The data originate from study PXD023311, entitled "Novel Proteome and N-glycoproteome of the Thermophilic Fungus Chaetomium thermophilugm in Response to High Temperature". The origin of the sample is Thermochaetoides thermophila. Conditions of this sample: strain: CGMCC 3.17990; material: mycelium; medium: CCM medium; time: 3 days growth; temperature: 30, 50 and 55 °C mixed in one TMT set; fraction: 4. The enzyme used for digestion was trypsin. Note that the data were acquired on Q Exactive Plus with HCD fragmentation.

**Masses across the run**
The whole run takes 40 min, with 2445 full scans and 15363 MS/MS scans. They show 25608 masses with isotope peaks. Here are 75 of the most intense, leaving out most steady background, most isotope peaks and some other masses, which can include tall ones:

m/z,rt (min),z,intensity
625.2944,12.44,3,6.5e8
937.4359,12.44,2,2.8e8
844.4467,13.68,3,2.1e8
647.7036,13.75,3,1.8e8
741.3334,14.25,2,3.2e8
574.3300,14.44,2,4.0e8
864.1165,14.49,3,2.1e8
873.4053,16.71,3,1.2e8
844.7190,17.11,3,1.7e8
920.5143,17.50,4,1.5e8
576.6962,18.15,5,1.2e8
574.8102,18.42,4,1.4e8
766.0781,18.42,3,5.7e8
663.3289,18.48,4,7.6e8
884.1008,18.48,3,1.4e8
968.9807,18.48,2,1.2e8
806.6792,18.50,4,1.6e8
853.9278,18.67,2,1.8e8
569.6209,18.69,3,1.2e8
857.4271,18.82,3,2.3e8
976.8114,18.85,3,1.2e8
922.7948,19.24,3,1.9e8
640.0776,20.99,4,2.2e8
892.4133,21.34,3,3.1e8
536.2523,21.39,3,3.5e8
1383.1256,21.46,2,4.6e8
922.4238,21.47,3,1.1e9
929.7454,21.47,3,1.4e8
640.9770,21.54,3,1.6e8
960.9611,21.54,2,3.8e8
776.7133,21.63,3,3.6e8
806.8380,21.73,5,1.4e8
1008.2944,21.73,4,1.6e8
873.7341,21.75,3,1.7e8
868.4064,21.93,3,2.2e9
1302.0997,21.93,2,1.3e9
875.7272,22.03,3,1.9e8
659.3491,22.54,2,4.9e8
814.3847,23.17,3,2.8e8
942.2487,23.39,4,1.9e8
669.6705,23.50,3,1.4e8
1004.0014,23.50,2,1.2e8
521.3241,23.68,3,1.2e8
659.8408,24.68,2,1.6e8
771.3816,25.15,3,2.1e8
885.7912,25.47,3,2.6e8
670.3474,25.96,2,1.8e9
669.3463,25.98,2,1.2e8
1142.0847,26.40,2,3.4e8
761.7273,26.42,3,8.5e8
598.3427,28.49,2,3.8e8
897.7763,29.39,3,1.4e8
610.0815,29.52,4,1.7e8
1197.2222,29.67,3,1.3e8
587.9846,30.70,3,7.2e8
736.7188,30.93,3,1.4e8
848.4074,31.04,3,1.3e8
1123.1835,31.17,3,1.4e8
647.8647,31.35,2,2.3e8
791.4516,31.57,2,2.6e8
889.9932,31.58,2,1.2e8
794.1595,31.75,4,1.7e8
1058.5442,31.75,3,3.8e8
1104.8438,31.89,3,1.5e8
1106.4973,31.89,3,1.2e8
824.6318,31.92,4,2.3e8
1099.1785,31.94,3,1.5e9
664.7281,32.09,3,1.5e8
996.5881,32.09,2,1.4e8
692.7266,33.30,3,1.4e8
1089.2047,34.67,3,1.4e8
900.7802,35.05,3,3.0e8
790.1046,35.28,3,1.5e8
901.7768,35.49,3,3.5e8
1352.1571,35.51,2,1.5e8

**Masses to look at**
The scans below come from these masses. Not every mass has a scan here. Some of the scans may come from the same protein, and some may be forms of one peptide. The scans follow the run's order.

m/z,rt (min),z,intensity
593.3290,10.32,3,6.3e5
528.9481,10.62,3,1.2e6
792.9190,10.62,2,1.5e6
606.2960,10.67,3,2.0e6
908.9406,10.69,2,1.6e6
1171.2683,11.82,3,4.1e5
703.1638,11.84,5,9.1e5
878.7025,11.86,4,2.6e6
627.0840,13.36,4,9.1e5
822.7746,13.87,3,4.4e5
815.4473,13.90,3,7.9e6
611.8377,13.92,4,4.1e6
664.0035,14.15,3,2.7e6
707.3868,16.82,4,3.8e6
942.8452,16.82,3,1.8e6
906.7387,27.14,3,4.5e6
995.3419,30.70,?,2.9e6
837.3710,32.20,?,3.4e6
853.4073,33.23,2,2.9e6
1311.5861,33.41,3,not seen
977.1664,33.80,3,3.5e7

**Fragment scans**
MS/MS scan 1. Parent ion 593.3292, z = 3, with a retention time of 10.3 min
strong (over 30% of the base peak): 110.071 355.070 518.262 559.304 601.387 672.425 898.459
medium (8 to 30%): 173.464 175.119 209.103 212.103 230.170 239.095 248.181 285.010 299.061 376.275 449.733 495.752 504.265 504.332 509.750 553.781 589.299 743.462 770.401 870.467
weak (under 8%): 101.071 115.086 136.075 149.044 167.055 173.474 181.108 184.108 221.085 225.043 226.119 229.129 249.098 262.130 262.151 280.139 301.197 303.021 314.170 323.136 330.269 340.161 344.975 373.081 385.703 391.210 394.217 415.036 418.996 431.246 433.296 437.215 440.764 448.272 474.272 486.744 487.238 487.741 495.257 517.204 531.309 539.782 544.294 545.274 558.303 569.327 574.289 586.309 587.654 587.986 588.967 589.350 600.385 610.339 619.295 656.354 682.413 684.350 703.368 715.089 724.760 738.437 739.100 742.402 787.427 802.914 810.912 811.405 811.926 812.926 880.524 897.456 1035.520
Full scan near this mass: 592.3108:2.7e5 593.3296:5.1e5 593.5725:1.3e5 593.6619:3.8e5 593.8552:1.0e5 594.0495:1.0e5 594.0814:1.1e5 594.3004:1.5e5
Assignment: [+229.1629]-GSGQPNQHAAPQK[+229.1629]
ID confidence: very strong, 99%
From: Uncharacterized protein (CTHT_0013360, G0S1F0, Chaetomium thermophilum)
Peaks accounted for:
- imm Q, 101.071
- imm H, 110.071
- internal-HA-CO, 181.108
- internal-PN-CO, 184.108
- internal-HA, 209.103
- internal-PN, 212.103
- internal-QP, 226.119
- whole tag, 230.170
- internal-HAA, 280.139
- y3 2+, 301.197
- internal-QPN, 340.161
- y1, 376.275
- b3, 431.246
- y6 2+, 440.764
- y2, 504.332
- b8-NH3 2+, 509.750
- b8 2+, 518.262
- a4, 531.309
- b9 2+, 553.781
- b4, 559.304
- prec-NH3 3+, 587.654
- prec-NH3 3+ M+1, 587.986
- b10 2+, 589.299
- y3, 601.387
- y9 2+, 610.339
- internal-PNQHAA, 619.295
- b5, 656.354
- y4, 672.425
- a6, 742.402
- y5, 743.462
- b6, 770.401
- a7, 870.467
- y6, 880.524
- b7, 898.459
- b8, 1035.520

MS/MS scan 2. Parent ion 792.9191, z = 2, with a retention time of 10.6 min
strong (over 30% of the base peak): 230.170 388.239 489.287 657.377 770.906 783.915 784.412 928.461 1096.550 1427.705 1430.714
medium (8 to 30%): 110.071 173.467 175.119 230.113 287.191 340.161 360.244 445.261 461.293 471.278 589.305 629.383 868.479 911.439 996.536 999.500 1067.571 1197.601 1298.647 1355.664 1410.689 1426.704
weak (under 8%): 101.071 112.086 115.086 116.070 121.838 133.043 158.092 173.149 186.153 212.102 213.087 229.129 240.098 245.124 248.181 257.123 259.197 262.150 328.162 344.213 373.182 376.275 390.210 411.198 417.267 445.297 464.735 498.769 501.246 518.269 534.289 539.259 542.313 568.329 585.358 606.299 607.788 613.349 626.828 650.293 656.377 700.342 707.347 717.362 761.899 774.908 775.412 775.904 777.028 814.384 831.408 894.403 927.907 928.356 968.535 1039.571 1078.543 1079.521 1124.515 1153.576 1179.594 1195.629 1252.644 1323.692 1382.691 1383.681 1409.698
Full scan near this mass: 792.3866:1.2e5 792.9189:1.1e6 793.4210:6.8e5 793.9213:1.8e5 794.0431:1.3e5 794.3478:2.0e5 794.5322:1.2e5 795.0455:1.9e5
Assignment: [+229.1629]-GTTPAPNQAQGASR
ID confidence: very strong, 99%
From: Putative chromatin structure-remodeling complex protein (CTHT_0030980, G0S475, Chaetomium thermophilum)
Peaks accounted for:
- imm Q, 101.071
- imm R-NH3, 112.086
- y1-NH3, 158.092
- y1, 175.119
- internal-PN, 212.102
- whole tag, 230.170
- y2-NH3, 245.124
- internal-AQG, 257.123
- a1, 259.197
- y2, 262.150
- b1, 287.191
- internal-QAQ, 328.162
- internal-PNQ, 340.161
- a2, 360.244
- y4-NH3, 373.182
- b2, 388.239
- y4, 390.210
- internal-APNQ, 411.198
- a3, 461.293
- y9 2+, 464.735
- b3-H2O, 471.278
- b3, 489.287
- y5-NH3, 501.246
- y5, 518.269
- internal-PNQAQ, 539.259
- b4-H2O, 568.329
- y6, 589.305
- a5, 629.383
- b5, 657.377
- y7-NH3, 700.342
- y7, 717.362
- prec-H2O 2+, 783.915
- prec-NH3 2+, 784.412
- y8-NH3, 814.384
- y8, 831.408
- b7, 868.479
- y9-NH3, 911.439
- y9, 928.461
- a8, 968.535
- b8, 996.536
- y10, 999.500
- a9, 1039.571
- b9, 1067.571
- y11-H2O, 1078.543
- y11-NH3, 1079.521
- y11, 1096.550
- y12-H2O, 1179.594
- b10, 1195.629
- y12, 1197.601
- b11, 1252.644
- y13, 1298.647
- b12, 1323.692

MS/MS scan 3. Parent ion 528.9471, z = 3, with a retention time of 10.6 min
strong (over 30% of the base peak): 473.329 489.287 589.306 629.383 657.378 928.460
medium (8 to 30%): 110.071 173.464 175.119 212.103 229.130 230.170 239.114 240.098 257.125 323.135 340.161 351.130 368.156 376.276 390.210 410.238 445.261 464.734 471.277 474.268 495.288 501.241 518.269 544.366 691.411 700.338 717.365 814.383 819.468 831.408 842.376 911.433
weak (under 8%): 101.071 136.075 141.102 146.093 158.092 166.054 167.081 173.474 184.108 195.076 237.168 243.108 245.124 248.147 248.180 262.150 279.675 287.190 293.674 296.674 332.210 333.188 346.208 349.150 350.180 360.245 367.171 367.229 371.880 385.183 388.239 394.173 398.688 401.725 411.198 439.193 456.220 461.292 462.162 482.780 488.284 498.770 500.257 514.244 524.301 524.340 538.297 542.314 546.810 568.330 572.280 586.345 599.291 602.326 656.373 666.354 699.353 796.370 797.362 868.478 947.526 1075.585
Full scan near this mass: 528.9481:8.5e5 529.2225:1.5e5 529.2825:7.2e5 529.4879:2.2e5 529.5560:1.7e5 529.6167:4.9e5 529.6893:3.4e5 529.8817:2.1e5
Same neutral mass as scan 2, at another charge and at about the same time. The peaks in common include scan 2's y2, y4, y5, y6, y7, y8, y9 and y9 2+.
Assignment: [+229.1629]-GTTPAPNQAQGASR
ID confidence: very strong, 99%
From: Putative chromatin structure-remodeling complex protein (CTHT_0030980, G0S475, Chaetomium thermophilum)
Peaks accounted for:
- imm Q, 101.071
- y1-NH3, 158.092
- y1, 175.119
- internal-PN-CO, 184.108
- internal-PN, 212.103
- whole tag, 230.170
- internal-NQ, 243.108
- y2-NH3, 245.124
- internal-AQG, 257.125
- y2, 262.150
- b1, 287.190
- y3, 333.188
- internal-PNQ, 340.161
- y7-H2O 2+, 350.180
- a2, 360.245
- internal-QAQG, 385.183
- b2, 388.239
- y4, 390.210
- internal-APNQ, 411.198
- y9-NH3 2+, 456.220
- a3, 461.292
- y9 2+, 464.734
- b3-H2O, 471.277
- b3, 489.287
- y10 2+, 500.257
- y5-NH3, 501.241
- y5, 518.269
- b4-H2O, 568.330
- y6-NH3, 572.280
- b4, 586.345
- y6, 589.306
- a5, 629.383
- b5, 657.378
- y7-H2O, 699.353
- y7-NH3, 700.338
- y7, 717.365
- y8-NH3, 814.383
- y8, 831.408
- b7, 868.478
- y9-NH3, 911.433
- y9, 928.460

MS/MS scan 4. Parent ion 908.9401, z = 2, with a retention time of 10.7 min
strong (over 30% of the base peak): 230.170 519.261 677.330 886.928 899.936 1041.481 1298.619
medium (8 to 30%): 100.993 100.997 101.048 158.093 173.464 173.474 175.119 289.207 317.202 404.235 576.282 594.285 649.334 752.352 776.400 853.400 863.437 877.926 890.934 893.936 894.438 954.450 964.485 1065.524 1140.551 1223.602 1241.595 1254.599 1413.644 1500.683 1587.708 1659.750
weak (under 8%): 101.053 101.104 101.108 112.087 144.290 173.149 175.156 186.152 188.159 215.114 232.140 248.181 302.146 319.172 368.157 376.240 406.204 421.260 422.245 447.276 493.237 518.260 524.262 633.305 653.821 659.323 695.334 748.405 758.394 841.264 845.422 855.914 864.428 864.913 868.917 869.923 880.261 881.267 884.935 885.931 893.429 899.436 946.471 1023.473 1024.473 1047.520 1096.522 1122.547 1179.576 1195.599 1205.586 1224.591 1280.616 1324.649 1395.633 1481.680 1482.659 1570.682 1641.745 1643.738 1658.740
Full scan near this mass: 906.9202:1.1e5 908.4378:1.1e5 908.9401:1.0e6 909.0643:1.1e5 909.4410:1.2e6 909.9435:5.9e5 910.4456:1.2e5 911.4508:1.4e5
Assignment: [+229.1629]-SSDGTVSTTGTTSSSGR
ID confidence: very strong, 99%
From: Uncharacterized protein (CTHT_0006440, G0RYE8, Chaetomium thermophilum)
Peaks accounted for:
- imm R-NH3, 112.087
- y1-NH3, 158.093
- y1, 175.119
- y2-NH3, 215.114
- whole tag, 230.170
- y2, 232.140
- a1, 289.207
- y3-NH3, 302.146
- b1, 317.202
- y3, 319.172
- a2, 376.240
- b2, 404.235
- y4, 406.204
- y5, 493.237
- b3, 519.261
- b4, 576.282
- y6, 594.285
- a5, 649.334
- b5-H2O, 659.323
- b5, 677.330
- y7, 695.334
- a6, 748.405
- y8, 752.352
- b6-H2O, 758.394
- b6, 776.400
- b7-H2O, 845.422
- y9, 853.400
- b7, 863.437
- prec-H2O 2+, 899.936
- b8-H2O, 946.471
- y10, 954.450
- b8, 964.485
- y11-H2O, 1023.473
- y11-H2O M+1, 1024.473
- y11, 1041.481
- b9-H2O, 1047.520
- b9, 1065.524
- b10, 1122.547
- y12, 1140.551
- a11, 1195.599
- b11-H2O, 1205.586
- b11, 1223.602
- y13, 1241.595
- y14-H2O, 1280.616
- y14, 1298.619
- b12, 1324.649
- y15-H2O, 1395.633
- y15, 1413.644
- y16-H2O, 1482.659
- y16, 1500.683

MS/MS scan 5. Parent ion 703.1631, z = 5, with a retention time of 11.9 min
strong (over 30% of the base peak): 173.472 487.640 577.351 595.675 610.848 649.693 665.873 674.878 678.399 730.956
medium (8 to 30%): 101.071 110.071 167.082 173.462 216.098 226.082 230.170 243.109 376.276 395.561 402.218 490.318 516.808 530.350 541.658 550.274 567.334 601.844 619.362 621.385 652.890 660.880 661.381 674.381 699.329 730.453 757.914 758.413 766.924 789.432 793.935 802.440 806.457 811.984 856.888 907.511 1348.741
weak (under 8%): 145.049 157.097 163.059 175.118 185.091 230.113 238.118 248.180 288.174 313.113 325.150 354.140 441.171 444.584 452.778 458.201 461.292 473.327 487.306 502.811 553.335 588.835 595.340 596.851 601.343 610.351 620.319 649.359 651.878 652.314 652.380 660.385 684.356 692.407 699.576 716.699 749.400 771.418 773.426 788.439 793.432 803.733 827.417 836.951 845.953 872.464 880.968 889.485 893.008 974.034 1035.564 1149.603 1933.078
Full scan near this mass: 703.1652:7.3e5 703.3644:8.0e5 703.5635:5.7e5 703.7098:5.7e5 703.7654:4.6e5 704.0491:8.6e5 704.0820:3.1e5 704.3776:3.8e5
Assignment: [+229.1629]-K[+229.1629]SETQTSQPSASSQNQSQNQTQTSNK[+229.1629]
ID confidence: very strong, 99%
From: Uncharacterized protein (CTHT_0013360, G0S1F0, Chaetomium thermophilum)
Peaks accounted for:
- imm Q, 101.071
- internal-PS-CO, 157.097
- internal-PS-H2O, 167.082
- internal-PS, 185.091
- internal-SQ, 216.098
- internal-TQ, 230.113
- whole tag, 230.170
- internal-QN, 243.109
- y1, 376.276
- b4 2+, 452.778
- internal-SQNQ, 458.201
- y2, 490.318
- b5 2+, 516.808
- b6 2+, 567.334
- y3, 577.351
- b7-H2O 2+, 601.844
- b7 2+, 610.848
- y4-H2O, 660.385
- b8-H2O 2+, 665.873
- b8 2+, 674.878
- y4, 678.399
- b10-H2O 2+, 757.914
- b10-NH3 2+, 758.413
- b10 2+, 766.924
- y5-H2O, 788.439
- y5-NH3, 789.432
- b11-H2O 2+, 793.432
- b11-H2O 2+ M+1, 793.935
- b11 2+, 802.440
- y5, 806.457
- b12-H2O 2+, 836.951
- b12 2+, 845.953
- y6, 907.511
- y7, 1035.564
- y8, 1149.603
- b8, 1348.741

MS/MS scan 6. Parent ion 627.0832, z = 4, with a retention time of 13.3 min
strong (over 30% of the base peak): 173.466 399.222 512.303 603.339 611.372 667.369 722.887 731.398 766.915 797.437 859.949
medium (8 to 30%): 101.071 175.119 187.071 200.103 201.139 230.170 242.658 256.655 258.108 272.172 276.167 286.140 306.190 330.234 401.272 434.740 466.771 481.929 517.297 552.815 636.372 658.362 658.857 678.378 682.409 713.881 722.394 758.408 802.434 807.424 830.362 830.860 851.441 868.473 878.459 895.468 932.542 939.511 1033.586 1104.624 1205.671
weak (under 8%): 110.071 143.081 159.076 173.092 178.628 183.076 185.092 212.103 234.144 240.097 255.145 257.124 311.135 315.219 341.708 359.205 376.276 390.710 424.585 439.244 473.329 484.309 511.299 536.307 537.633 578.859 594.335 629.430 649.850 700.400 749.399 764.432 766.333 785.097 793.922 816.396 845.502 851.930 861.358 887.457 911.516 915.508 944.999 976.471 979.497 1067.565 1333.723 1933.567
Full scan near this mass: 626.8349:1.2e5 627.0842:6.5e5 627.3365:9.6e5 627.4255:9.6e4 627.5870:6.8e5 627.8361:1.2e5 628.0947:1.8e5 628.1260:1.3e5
Assignment: [+229.1629]-GMAQVADAAQQTATSSEK[+229.1629]PR
ID confidence: very strong, 99%
From: Succinate dehydrogenase [ubiquinone] iron-sulfur subunit, mitochondrial (CTHT_0054850, G0SBU7, Chaetomium thermophilum)
Peaks accounted for:
- imm Q, 101.071
- internal-AA, 143.081
- internal-AD-CO, 159.076
- internal-TA, 173.092
- y1, 175.119
- internal-AD, 187.071
- internal-AQ, 200.103
- whole tag, 230.170
- y2-NH3, 255.145
- internal-QQ, 257.124
- internal-ADA, 258.108
- y2, 272.172
- internal-VAD, 286.140
- y3 2+, 315.219
- y6 2+, 466.771
- y7 2+, 517.297
- y8 2+, 552.815
- y9-H2O 2+, 594.335
- y9 2+, 603.339
- y3, 629.430
- y10-H2O 2+, 658.362
- y10-NH3 2+, 658.857
- y10 2+, 667.369
- y11-H2O 2+, 722.394
- y11-NH3 2+, 722.887
- y11 2+, 731.398
- y12-NH3 2+, 758.408
- y12 2+, 766.915
- y13-NH3 2+, 793.922
- y13 2+, 802.434
- y5, 845.502
- y14-NH3 2+, 851.441
- y14 2+, 859.949
- y15 2+, 895.468
- y6-NH3, 915.508
- y6, 932.542
- y16 2+, 944.999
- y7, 1033.586
- y8, 1104.624
- y9, 1205.671
- y10, 1333.723

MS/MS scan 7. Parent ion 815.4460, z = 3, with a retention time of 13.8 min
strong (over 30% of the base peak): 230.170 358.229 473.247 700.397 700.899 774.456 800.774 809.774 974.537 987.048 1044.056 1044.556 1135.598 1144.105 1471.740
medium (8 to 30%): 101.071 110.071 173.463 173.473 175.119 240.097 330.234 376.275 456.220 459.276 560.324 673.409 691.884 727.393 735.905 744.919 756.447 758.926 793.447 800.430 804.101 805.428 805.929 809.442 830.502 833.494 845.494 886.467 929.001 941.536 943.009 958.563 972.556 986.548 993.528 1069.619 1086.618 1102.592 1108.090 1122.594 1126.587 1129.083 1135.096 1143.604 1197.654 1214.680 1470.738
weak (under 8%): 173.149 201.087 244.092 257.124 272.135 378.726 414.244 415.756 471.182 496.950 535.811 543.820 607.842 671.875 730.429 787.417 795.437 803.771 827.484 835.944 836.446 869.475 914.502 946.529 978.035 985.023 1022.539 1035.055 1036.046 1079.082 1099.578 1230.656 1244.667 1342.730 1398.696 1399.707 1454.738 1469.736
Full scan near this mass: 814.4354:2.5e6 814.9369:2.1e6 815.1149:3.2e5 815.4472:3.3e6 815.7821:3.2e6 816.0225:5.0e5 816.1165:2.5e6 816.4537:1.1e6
Assignment: [+229.1629]-QTTLTAEQQQQQK[+229.1629]PSNR
ID confidence: very strong, 99%
From: DASH complex subunit SPC34 (SPC34, G0S2A3, Chaetomium thermophilum)
Peaks accounted for:
- imm Q, 101.071
- y1, 175.119
- internal-AE, 201.087
- whole tag, 230.170
- internal-QQ, 257.124
- y2-NH3, 272.135
- a1, 330.234
- b1, 358.229
- y5 2+, 415.756
- y4-NH3, 456.220
- b2, 459.276
- y4, 473.247
- y7 2+, 543.820
- b3, 560.324
- y8 2+, 607.842
- y9 2+, 671.875
- b4, 673.409
- y10-NH3 2+, 727.393
- y10 2+, 735.905
- b5-H2O, 756.447
- b5, 774.456
- y11 2+, 800.430
- prec-H2O 3+, 809.442
- prec-NH3 3+, 809.774
- b6-H2O, 827.484
- y5, 830.502
- y12 2+, 835.944
- y12 2+ M+1, 836.446
- b6, 845.494
- y13 2+, 886.467
- y6-NH3, 941.536
- y14 2+, 943.009
- y6, 958.563
- b7, 974.537
- b13-NH3 2+, 978.035
- y15-NH3 2+, 985.023
- b13 2+, 986.548
- b13 2+ M+1, 987.048
- y15 2+, 993.528
- y16 2+, 1044.056
- y16 2+ M+1, 1044.556
- y7, 1086.618
- b8, 1102.592
- y8-NH3, 1197.654
- y8, 1214.680
- b9, 1230.656
- y9, 1342.730
- b11-NH3, 1469.736

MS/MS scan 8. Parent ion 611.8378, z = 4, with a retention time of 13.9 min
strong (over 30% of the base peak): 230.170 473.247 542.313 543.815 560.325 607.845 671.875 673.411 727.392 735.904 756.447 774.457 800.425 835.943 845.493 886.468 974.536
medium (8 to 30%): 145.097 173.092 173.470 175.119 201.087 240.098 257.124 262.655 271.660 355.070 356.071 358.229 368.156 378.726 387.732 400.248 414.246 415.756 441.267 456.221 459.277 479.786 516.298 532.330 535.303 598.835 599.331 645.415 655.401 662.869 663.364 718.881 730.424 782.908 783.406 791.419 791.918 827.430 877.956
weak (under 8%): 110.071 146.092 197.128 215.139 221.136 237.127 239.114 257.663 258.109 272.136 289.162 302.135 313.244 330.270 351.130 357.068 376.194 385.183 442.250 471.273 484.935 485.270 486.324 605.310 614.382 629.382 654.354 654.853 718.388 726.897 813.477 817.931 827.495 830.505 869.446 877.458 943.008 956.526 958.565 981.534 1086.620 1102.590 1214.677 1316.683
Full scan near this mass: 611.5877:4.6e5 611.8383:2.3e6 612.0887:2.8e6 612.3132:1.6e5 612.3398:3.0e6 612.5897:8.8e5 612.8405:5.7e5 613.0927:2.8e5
Same neutral mass as scan 7, in a different charge state and at about the same time. The peaks in common include scan 7's y8, y8 2+, y9 2+, y10 2+, y11 2+, y12 2+, y13 2+ and y14 2+.
Assignment: [+229.1629]-QTTLTAEQQQQQK[+229.1629]PSNR
ID confidence: very strong, 99%
From: DASH complex subunit SPC34 (SPC34, G0S2A3, Chaetomium thermophilum)
Peaks accounted for:
- internal-TA-CO, 145.097
- internal-TA, 173.092
- y1, 175.119
- internal-TL-H2O, 197.128
- internal-AE, 201.087
- internal-TL, 215.139
- whole tag, 230.170
- y4 2+, 237.127
- internal-EQ-H2O, 240.098
- internal-QQ, 257.124
- internal-EQ, 258.109
- y2-NH3, 272.136
- y2, 289.162
- internal-TAE, 302.135
- b1, 358.229
- y3, 376.194
- internal-QQQ, 385.183
- y5 2+, 415.756
- b2-H2O, 441.267
- b2-NH3, 442.250
- y4-NH3, 456.221
- b2, 459.277
- y6-NH3 2+, 471.273
- y4, 473.247
- y6 2+, 479.786
- internal-QK[+229.1629], 486.324
- a3, 532.330
- y7-NH3 2+, 535.303
- b3-H2O, 542.313
- y7 2+, 543.815
- b3, 560.325
- y8-H2O 2+, 598.835
- y8-NH3 2+, 599.331
- y8 2+, 607.845
- internal-QQK[+229.1629], 614.382
- a4, 645.415
- b4-H2O, 655.401
- y9-H2O 2+, 662.869
- y9-NH3 2+, 663.364
- y9 2+, 671.875
- b4, 673.411
- y10-H2O 2+, 726.897
- y10-NH3 2+, 727.392
- y10 2+, 735.904
- b5-H2O, 756.447
- b5, 774.457
- y11-H2O 2+, 791.419
- y11-NH3 2+, 791.918
- y11 2+, 800.425
- y5-NH3, 813.477
- y12-NH3 2+, 827.430
- y5, 830.505
- y12 2+, 835.943
- b6, 845.493
- y13-H2O 2+, 877.458
- y13-NH3 2+, 877.956
- y13 2+, 886.468
- y14 2+, 943.008
- b7-H2O, 956.526
- y6, 958.565
- b7, 974.536
- y7, 1086.620
- b8, 1102.590
- y8, 1214.677

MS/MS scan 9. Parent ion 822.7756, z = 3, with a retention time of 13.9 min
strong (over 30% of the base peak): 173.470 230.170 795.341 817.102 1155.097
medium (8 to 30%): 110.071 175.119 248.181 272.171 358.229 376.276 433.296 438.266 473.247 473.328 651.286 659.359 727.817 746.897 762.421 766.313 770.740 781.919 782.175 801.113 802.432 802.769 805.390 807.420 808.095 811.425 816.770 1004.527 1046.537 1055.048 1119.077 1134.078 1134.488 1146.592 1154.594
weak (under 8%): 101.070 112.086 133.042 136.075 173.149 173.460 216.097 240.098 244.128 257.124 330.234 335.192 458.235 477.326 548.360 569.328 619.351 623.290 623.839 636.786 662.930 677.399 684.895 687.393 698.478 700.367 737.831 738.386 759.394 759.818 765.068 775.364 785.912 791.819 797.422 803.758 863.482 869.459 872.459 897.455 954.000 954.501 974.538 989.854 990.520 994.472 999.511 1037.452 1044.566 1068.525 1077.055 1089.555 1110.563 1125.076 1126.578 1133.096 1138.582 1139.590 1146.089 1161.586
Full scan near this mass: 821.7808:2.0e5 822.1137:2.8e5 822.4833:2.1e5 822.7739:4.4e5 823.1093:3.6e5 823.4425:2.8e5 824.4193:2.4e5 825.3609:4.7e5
Assignment: unidentified

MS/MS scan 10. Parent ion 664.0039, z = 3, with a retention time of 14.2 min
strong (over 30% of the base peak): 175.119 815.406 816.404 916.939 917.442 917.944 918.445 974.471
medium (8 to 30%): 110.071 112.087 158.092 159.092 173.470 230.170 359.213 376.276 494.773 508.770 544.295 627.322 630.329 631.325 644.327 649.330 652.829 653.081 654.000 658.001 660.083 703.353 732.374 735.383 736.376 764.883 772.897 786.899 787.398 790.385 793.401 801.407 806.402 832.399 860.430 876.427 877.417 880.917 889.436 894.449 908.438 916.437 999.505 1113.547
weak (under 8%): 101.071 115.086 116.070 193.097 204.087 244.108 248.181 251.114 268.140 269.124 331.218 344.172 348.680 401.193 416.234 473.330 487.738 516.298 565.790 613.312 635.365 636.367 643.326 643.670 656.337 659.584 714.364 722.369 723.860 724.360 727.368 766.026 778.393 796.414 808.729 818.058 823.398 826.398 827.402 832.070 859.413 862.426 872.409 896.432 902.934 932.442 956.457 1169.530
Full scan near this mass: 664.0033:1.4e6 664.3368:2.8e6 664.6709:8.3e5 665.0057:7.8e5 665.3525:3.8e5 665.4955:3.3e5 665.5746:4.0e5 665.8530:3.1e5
Assignment: [+229.1629]-EGQSTQRPSSPSTGWR
ID confidence: very strong, 99%
From: Translation initiation factor IF-2, mitochondrial (CTHT_0017450, G0S2J5, Chaetomium thermophilum)
Peaks accounted for:
- imm Q, 101.071
- imm R-NH3, 112.087
- y1-NH3, 158.092
- imm W, 159.092
- y1, 175.119
- whole tag, 230.170
- internal-GW, 244.108
- a1, 331.218
- y2-NH3, 344.172
- b1, 359.213
- y3-NH3, 401.193
- b2, 416.234
- y9 2+, 487.738
- b7 2+, 508.770
- a3, 516.298
- b3, 544.295
- y10 2+, 565.790
- b4-H2O, 613.312
- b4, 631.325
- b10 2+, 644.327
- prec-H2O 3+, 658.001
- y6, 703.353
- b5-H2O, 714.364
- y13 2+, 723.860
- y13 2+ M+1, 724.360
- b12-H2O 2+, 727.368
- b5, 732.374
- b12 2+, 736.376
- b13 2+, 786.899
- b13 2+ M+1, 787.398
- y7, 790.385
- b14-H2O 2+, 806.402
- b14 2+, 815.406
- y15 2+, 816.404
- y8-H2O, 859.413
- b6, 860.430
- y8, 877.417
- b15 2+, 908.438
- y9-H2O, 956.457
- y9, 974.471
- b7-NH3, 999.505
- y10-NH3, 1113.547

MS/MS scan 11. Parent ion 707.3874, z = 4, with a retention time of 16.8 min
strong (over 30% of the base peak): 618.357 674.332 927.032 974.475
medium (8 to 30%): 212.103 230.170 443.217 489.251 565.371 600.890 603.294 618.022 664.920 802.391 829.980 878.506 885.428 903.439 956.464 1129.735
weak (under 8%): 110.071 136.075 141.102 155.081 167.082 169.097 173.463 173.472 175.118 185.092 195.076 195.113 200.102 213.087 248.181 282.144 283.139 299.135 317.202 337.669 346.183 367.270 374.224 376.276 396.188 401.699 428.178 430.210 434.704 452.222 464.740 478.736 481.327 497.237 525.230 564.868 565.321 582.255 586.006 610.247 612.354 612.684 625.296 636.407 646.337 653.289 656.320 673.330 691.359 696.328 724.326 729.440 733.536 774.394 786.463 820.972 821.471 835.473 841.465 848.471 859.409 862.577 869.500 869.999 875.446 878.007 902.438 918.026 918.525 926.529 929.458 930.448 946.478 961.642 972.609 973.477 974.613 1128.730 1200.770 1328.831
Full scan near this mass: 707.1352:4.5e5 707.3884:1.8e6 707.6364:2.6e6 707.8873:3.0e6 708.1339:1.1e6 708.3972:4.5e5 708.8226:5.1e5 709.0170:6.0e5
Assignment: [+229.1629]-SGDNAQTAPPSNEGAAPAVEK[+229.1629]K[+229.1629]
ID confidence: very strong, 99%
From: PWWP domain-containing protein (CTHT_0009460, G0S0B8, Chaetomium thermophilum)
Peaks accounted for:
- internal-AP-CO, 141.102
- internal-PS-H2O, 167.082
- internal-AP, 169.097
- internal-PS, 185.092
- internal-PP, 195.113
- internal-AQ, 200.102
- whole tag, 230.170
- internal-PPS, 282.144
- internal-PSN, 299.135
- b1, 317.202
- y2 2+, 367.270
- b2, 374.224
- y1, 376.276
- internal-PPSN, 396.188
- internal-PSNE, 428.178
- y4 2+, 481.327
- b3, 489.251
- internal-PPSNE, 525.230
- y6 2+, 565.371
- internal-PPSNEG, 582.255
- y13 3+, 586.006
- y7 2+, 600.890
- b4, 603.294
- y14 3+, 618.357
- y8 2+, 636.407
- a5, 646.337
- b5-H2O, 656.320
- y9 2+, 664.920
- b5, 674.332
- y10 2+, 729.440
- y2, 733.536
- a6, 774.394
- y11 2+, 786.463
- b6, 802.391
- y12-H2O 2+, 820.972
- y12-NH3 2+, 821.471
- y12 2+, 829.980
- y3, 862.577
- y13-H2O 2+, 869.500
- y13-NH3 2+, 869.999
- a7, 875.446
- y13 2+, 878.506
- b7-H2O, 885.428
- b7, 903.439
- y14-H2O 2+, 918.026
- y14-NH3 2+, 918.525
- y14 2+, 927.032
- a8, 946.478
- b8-H2O, 956.464
- y4, 961.642
- b8, 974.475
- y6, 1129.735
- y7, 1200.770
- y9, 1328.831

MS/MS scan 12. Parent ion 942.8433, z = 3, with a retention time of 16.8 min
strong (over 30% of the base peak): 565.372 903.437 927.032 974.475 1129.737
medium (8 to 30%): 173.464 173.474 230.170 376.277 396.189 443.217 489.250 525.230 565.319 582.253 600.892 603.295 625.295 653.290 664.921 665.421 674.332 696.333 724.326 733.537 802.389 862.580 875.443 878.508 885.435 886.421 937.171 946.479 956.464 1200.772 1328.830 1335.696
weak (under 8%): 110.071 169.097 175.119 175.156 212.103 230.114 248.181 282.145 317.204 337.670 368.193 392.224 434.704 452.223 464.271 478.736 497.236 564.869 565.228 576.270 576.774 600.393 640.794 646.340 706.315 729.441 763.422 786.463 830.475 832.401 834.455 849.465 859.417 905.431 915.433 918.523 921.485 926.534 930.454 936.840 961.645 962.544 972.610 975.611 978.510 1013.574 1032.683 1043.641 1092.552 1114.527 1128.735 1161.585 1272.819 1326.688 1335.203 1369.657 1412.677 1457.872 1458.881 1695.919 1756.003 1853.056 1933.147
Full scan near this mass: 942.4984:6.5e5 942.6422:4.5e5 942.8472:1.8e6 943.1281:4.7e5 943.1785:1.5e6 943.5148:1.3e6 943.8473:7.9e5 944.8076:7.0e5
The same neutral mass as scan 11, at another charge and at about the same time. The peaks in common include that scan's y7, y7 2+, y9, y9 2+, y10 2+, y11 2+, y13 2+ and y14 2+.
Assignment: [+229.1629]-SGDNAQTAPPSNEGAAPAVEK[+229.1629]K[+229.1629]
ID confidence: very strong, 99%
From: PWWP domain-containing protein (CTHT_0009460, G0S0B8, Chaetomium thermophilum)
Peaks accounted for:
- internal-AP, 169.097
- internal-QT-H2O, 212.103
- internal-QT, 230.114
- whole tag, 230.170
- internal-PPS, 282.145
- b1, 317.204
- y1, 376.277
- internal-PPSN, 396.189
- b3, 489.250
- internal-PPSNE, 525.230
- y6 2+, 565.372
- internal-PPSNEG, 582.253
- y7 2+, 600.892
- b4, 603.295
- a5, 646.340
- y9 2+, 664.921
- y9 2+ M+1, 665.421
- b5, 674.332
- y10 2+, 729.441
- y2, 733.537
- y11 2+, 786.463
- b6, 802.389
- y3, 862.580
- a7, 875.443
- y13 2+, 878.508
- b7-H2O, 885.435
- b7, 903.437
- y14-NH3 2+, 918.523
- y14 2+, 927.032
- prec-H2O 3+, 936.840
- prec-NH3 3+, 937.171
- a8, 946.479
- b8-H2O, 956.464
- y4, 961.645
- y15 2+, 962.544
- b8, 974.475
- y5, 1032.683
- y6, 1129.737
- y7, 1200.772
- y9, 1328.830
- b12, 1369.657
- y10, 1457.872
- y10 M+1, 1458.881
- y13, 1756.003
- y14, 1853.056

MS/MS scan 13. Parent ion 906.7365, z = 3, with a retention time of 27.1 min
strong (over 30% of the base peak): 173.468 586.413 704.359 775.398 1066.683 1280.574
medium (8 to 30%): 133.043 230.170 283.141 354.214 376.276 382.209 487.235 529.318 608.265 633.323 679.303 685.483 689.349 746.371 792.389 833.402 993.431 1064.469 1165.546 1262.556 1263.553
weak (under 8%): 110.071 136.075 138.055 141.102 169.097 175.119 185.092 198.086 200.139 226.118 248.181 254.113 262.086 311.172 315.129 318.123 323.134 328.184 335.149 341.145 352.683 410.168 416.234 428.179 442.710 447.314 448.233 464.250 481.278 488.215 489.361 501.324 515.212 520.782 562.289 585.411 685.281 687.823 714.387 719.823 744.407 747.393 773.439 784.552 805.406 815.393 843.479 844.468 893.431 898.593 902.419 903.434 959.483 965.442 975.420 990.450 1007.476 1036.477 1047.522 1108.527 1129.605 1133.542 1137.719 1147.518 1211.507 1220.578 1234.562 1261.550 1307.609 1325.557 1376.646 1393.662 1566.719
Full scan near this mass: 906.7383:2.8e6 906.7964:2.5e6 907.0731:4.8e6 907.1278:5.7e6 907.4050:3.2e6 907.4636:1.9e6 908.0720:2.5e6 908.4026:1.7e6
Assignment: [+229.1629]-EGIC[+57.0215]GSC[+57.0215]AM[+15.9949]NIN[+0.9840]GTNTLAC[+57.0215]LC[+57.0215]R
ID confidence: strong, 90%
From: Succinate dehydrogenase [ubiquinone] iron-sulfur subunit, mitochondrial (CTHT_0054850, G0SBU7, Chaetomium thermophilum)
Peaks accounted for:
- imm C(cam), 133.043
- y1, 175.119
- whole tag, 230.170
- y2-NH3, 318.123
- y2, 335.149
- b2, 416.234
- y3, 448.233
- a3, 501.324
- b3, 529.318
- y4, 608.265
- y5, 679.303
- b4, 689.349
- b5, 746.371
- y6, 792.389
- a6, 805.406
- b6-H2O, 815.393
- b6, 833.402
- y7, 893.431
- a7, 965.442
- b7-H2O, 975.420
- y8-NH3, 990.450
- b7, 993.431
- y8, 1007.476
- a8, 1036.477
- b8, 1064.469
- y9, 1108.527
- y10, 1165.546
- b9, 1211.507
- b10-CH4SO, 1261.550
- y11-H2O, 1262.556
- y11-NH3, 1263.553
- y11, 1280.574
- b10, 1325.557
- y12, 1393.662

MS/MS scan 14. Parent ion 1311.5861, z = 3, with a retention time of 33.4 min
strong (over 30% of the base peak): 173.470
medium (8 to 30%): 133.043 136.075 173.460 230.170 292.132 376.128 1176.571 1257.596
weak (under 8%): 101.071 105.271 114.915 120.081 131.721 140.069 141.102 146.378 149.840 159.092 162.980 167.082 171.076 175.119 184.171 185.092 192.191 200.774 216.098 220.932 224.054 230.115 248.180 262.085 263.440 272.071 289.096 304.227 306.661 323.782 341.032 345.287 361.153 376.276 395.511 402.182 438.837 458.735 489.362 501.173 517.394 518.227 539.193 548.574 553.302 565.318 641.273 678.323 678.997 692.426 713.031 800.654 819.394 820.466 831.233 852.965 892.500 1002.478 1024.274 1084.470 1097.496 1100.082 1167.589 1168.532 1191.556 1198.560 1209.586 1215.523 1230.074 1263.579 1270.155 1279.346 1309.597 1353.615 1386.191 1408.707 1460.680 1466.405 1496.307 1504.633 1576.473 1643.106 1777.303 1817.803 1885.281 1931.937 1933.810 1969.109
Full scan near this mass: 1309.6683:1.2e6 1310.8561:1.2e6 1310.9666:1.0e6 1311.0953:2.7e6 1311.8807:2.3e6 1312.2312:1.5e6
Assignment: not identified

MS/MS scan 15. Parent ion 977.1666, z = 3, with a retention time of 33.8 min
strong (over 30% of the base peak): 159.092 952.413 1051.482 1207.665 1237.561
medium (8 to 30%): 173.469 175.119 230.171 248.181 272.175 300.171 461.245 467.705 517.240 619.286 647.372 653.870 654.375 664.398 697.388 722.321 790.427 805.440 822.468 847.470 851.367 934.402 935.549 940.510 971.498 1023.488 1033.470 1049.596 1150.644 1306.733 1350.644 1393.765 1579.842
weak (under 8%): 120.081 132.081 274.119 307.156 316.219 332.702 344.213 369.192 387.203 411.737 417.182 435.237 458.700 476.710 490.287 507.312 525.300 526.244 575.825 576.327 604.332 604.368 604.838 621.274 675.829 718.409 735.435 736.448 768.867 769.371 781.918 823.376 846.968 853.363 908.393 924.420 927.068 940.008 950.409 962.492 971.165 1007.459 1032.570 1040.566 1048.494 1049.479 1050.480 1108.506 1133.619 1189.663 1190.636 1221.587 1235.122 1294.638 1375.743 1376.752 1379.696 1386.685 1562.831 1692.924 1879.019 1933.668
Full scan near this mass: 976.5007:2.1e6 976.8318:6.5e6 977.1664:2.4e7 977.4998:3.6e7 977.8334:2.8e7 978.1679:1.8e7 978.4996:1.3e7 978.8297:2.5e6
Assignment: unidentified

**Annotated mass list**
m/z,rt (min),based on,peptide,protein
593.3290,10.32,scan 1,[+229.1629]-GSGQPNQHAAPQK[+229.1629],Uncharacterized protein (G0S1F0)
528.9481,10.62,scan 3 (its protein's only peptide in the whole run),[+229.1629]-GTTPAPNQAQGASR,Putative chromatin structure-remodeling complex protein (G0S475) (rests on one peptide)
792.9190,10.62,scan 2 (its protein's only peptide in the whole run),[+229.1629]-GTTPAPNQAQGASR,Putative chromatin structure-remodeling complex protein (G0S475) (rests on one peptide)
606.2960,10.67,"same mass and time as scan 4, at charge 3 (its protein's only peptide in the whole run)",[+229.1629]-SSDGTVSTTGTTSSSGR,Uncharacterized protein (G0RYE8) (rests on one peptide)
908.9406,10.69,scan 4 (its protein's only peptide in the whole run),[+229.1629]-SSDGTVSTTGTTSSSGR,Uncharacterized protein (G0RYE8) (rests on one peptide)
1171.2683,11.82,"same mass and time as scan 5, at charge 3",[+229.1629]-K[+229.1629]SETQTSQPSASSQNQSQNQTQTSNK[+229.1629],Uncharacterized protein (G0S1F0)
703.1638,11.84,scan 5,[+229.1629]-K[+229.1629]SETQTSQPSASSQNQSQNQTQTSNK[+229.1629],Uncharacterized protein (G0S1F0)
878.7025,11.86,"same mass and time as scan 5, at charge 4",[+229.1629]-K[+229.1629]SETQTSQPSASSQNQSQNQTQTSNK[+229.1629],Uncharacterized protein (G0S1F0)
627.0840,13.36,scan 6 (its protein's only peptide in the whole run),[+229.1629]-GMAQVADAAQQTATSSEK[+229.1629]PR,"Succinate dehydrogenase [ubiquinone] iron-sulfur subunit, mitochondrial (G0SBU7) (rests on one peptide)"
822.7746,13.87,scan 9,not assigned,-
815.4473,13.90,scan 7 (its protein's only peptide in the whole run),[+229.1629]-QTTLTAEQQQQQK[+229.1629]PSNR,SPC34 (rests on one peptide)
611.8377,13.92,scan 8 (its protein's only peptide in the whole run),[+229.1629]-QTTLTAEQQQQQK[+229.1629]PSNR,SPC34 (rests on one peptide)
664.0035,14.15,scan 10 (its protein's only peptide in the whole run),[+229.1629]-EGQSTQRPSSPSTGWR,"Translation initiation factor IF-2, mitochondrial (G0S2J5) (rests on one peptide)"
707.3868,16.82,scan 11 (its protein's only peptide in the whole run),[+229.1629]-SGDNAQTAPPSNEGAAPAVEK[+229.1629]K[+229.1629],PWWP domain-containing protein (G0S0B8) (rests on one peptide)
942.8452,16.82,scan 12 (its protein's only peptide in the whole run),[+229.1629]-SGDNAQTAPPSNEGAAPAVEK[+229.1629]K[+229.1629],PWWP domain-containing protein (G0S0B8) (rests on one peptide)
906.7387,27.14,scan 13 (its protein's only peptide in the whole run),[+229.1629]-EGIC[+57.0215]GSC[+57.0215]AM[+15.9949]NIN[+0.9840]GTNTLAC[+57.0215]LC[+57.0215]R,"Succinate dehydrogenase [ubiquinone] iron-sulfur subunit, mitochondrial (G0SBU7) (rests on one peptide)"
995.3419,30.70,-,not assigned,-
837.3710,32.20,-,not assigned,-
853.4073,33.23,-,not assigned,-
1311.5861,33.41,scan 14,not assigned,-
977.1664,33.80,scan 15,not assigned,-

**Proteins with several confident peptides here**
- Scans 1 and 5: 2 peptides of Uncharacterized protein (CTHT_0013360, G0S1F0, Chaetomium thermophilum). These scans cover residues 334-359 and 408-420 of its 592 residues.
- Scans 6 and 13: 2 peptides of Succinate dehydrogenase [ubiquinone] iron-sulfur subunit, mitochondrial (CTHT_0054850, G0SBU7, Chaetomium thermophilum). These scans cover residues 35-54 and 111-132 of its 287 residues.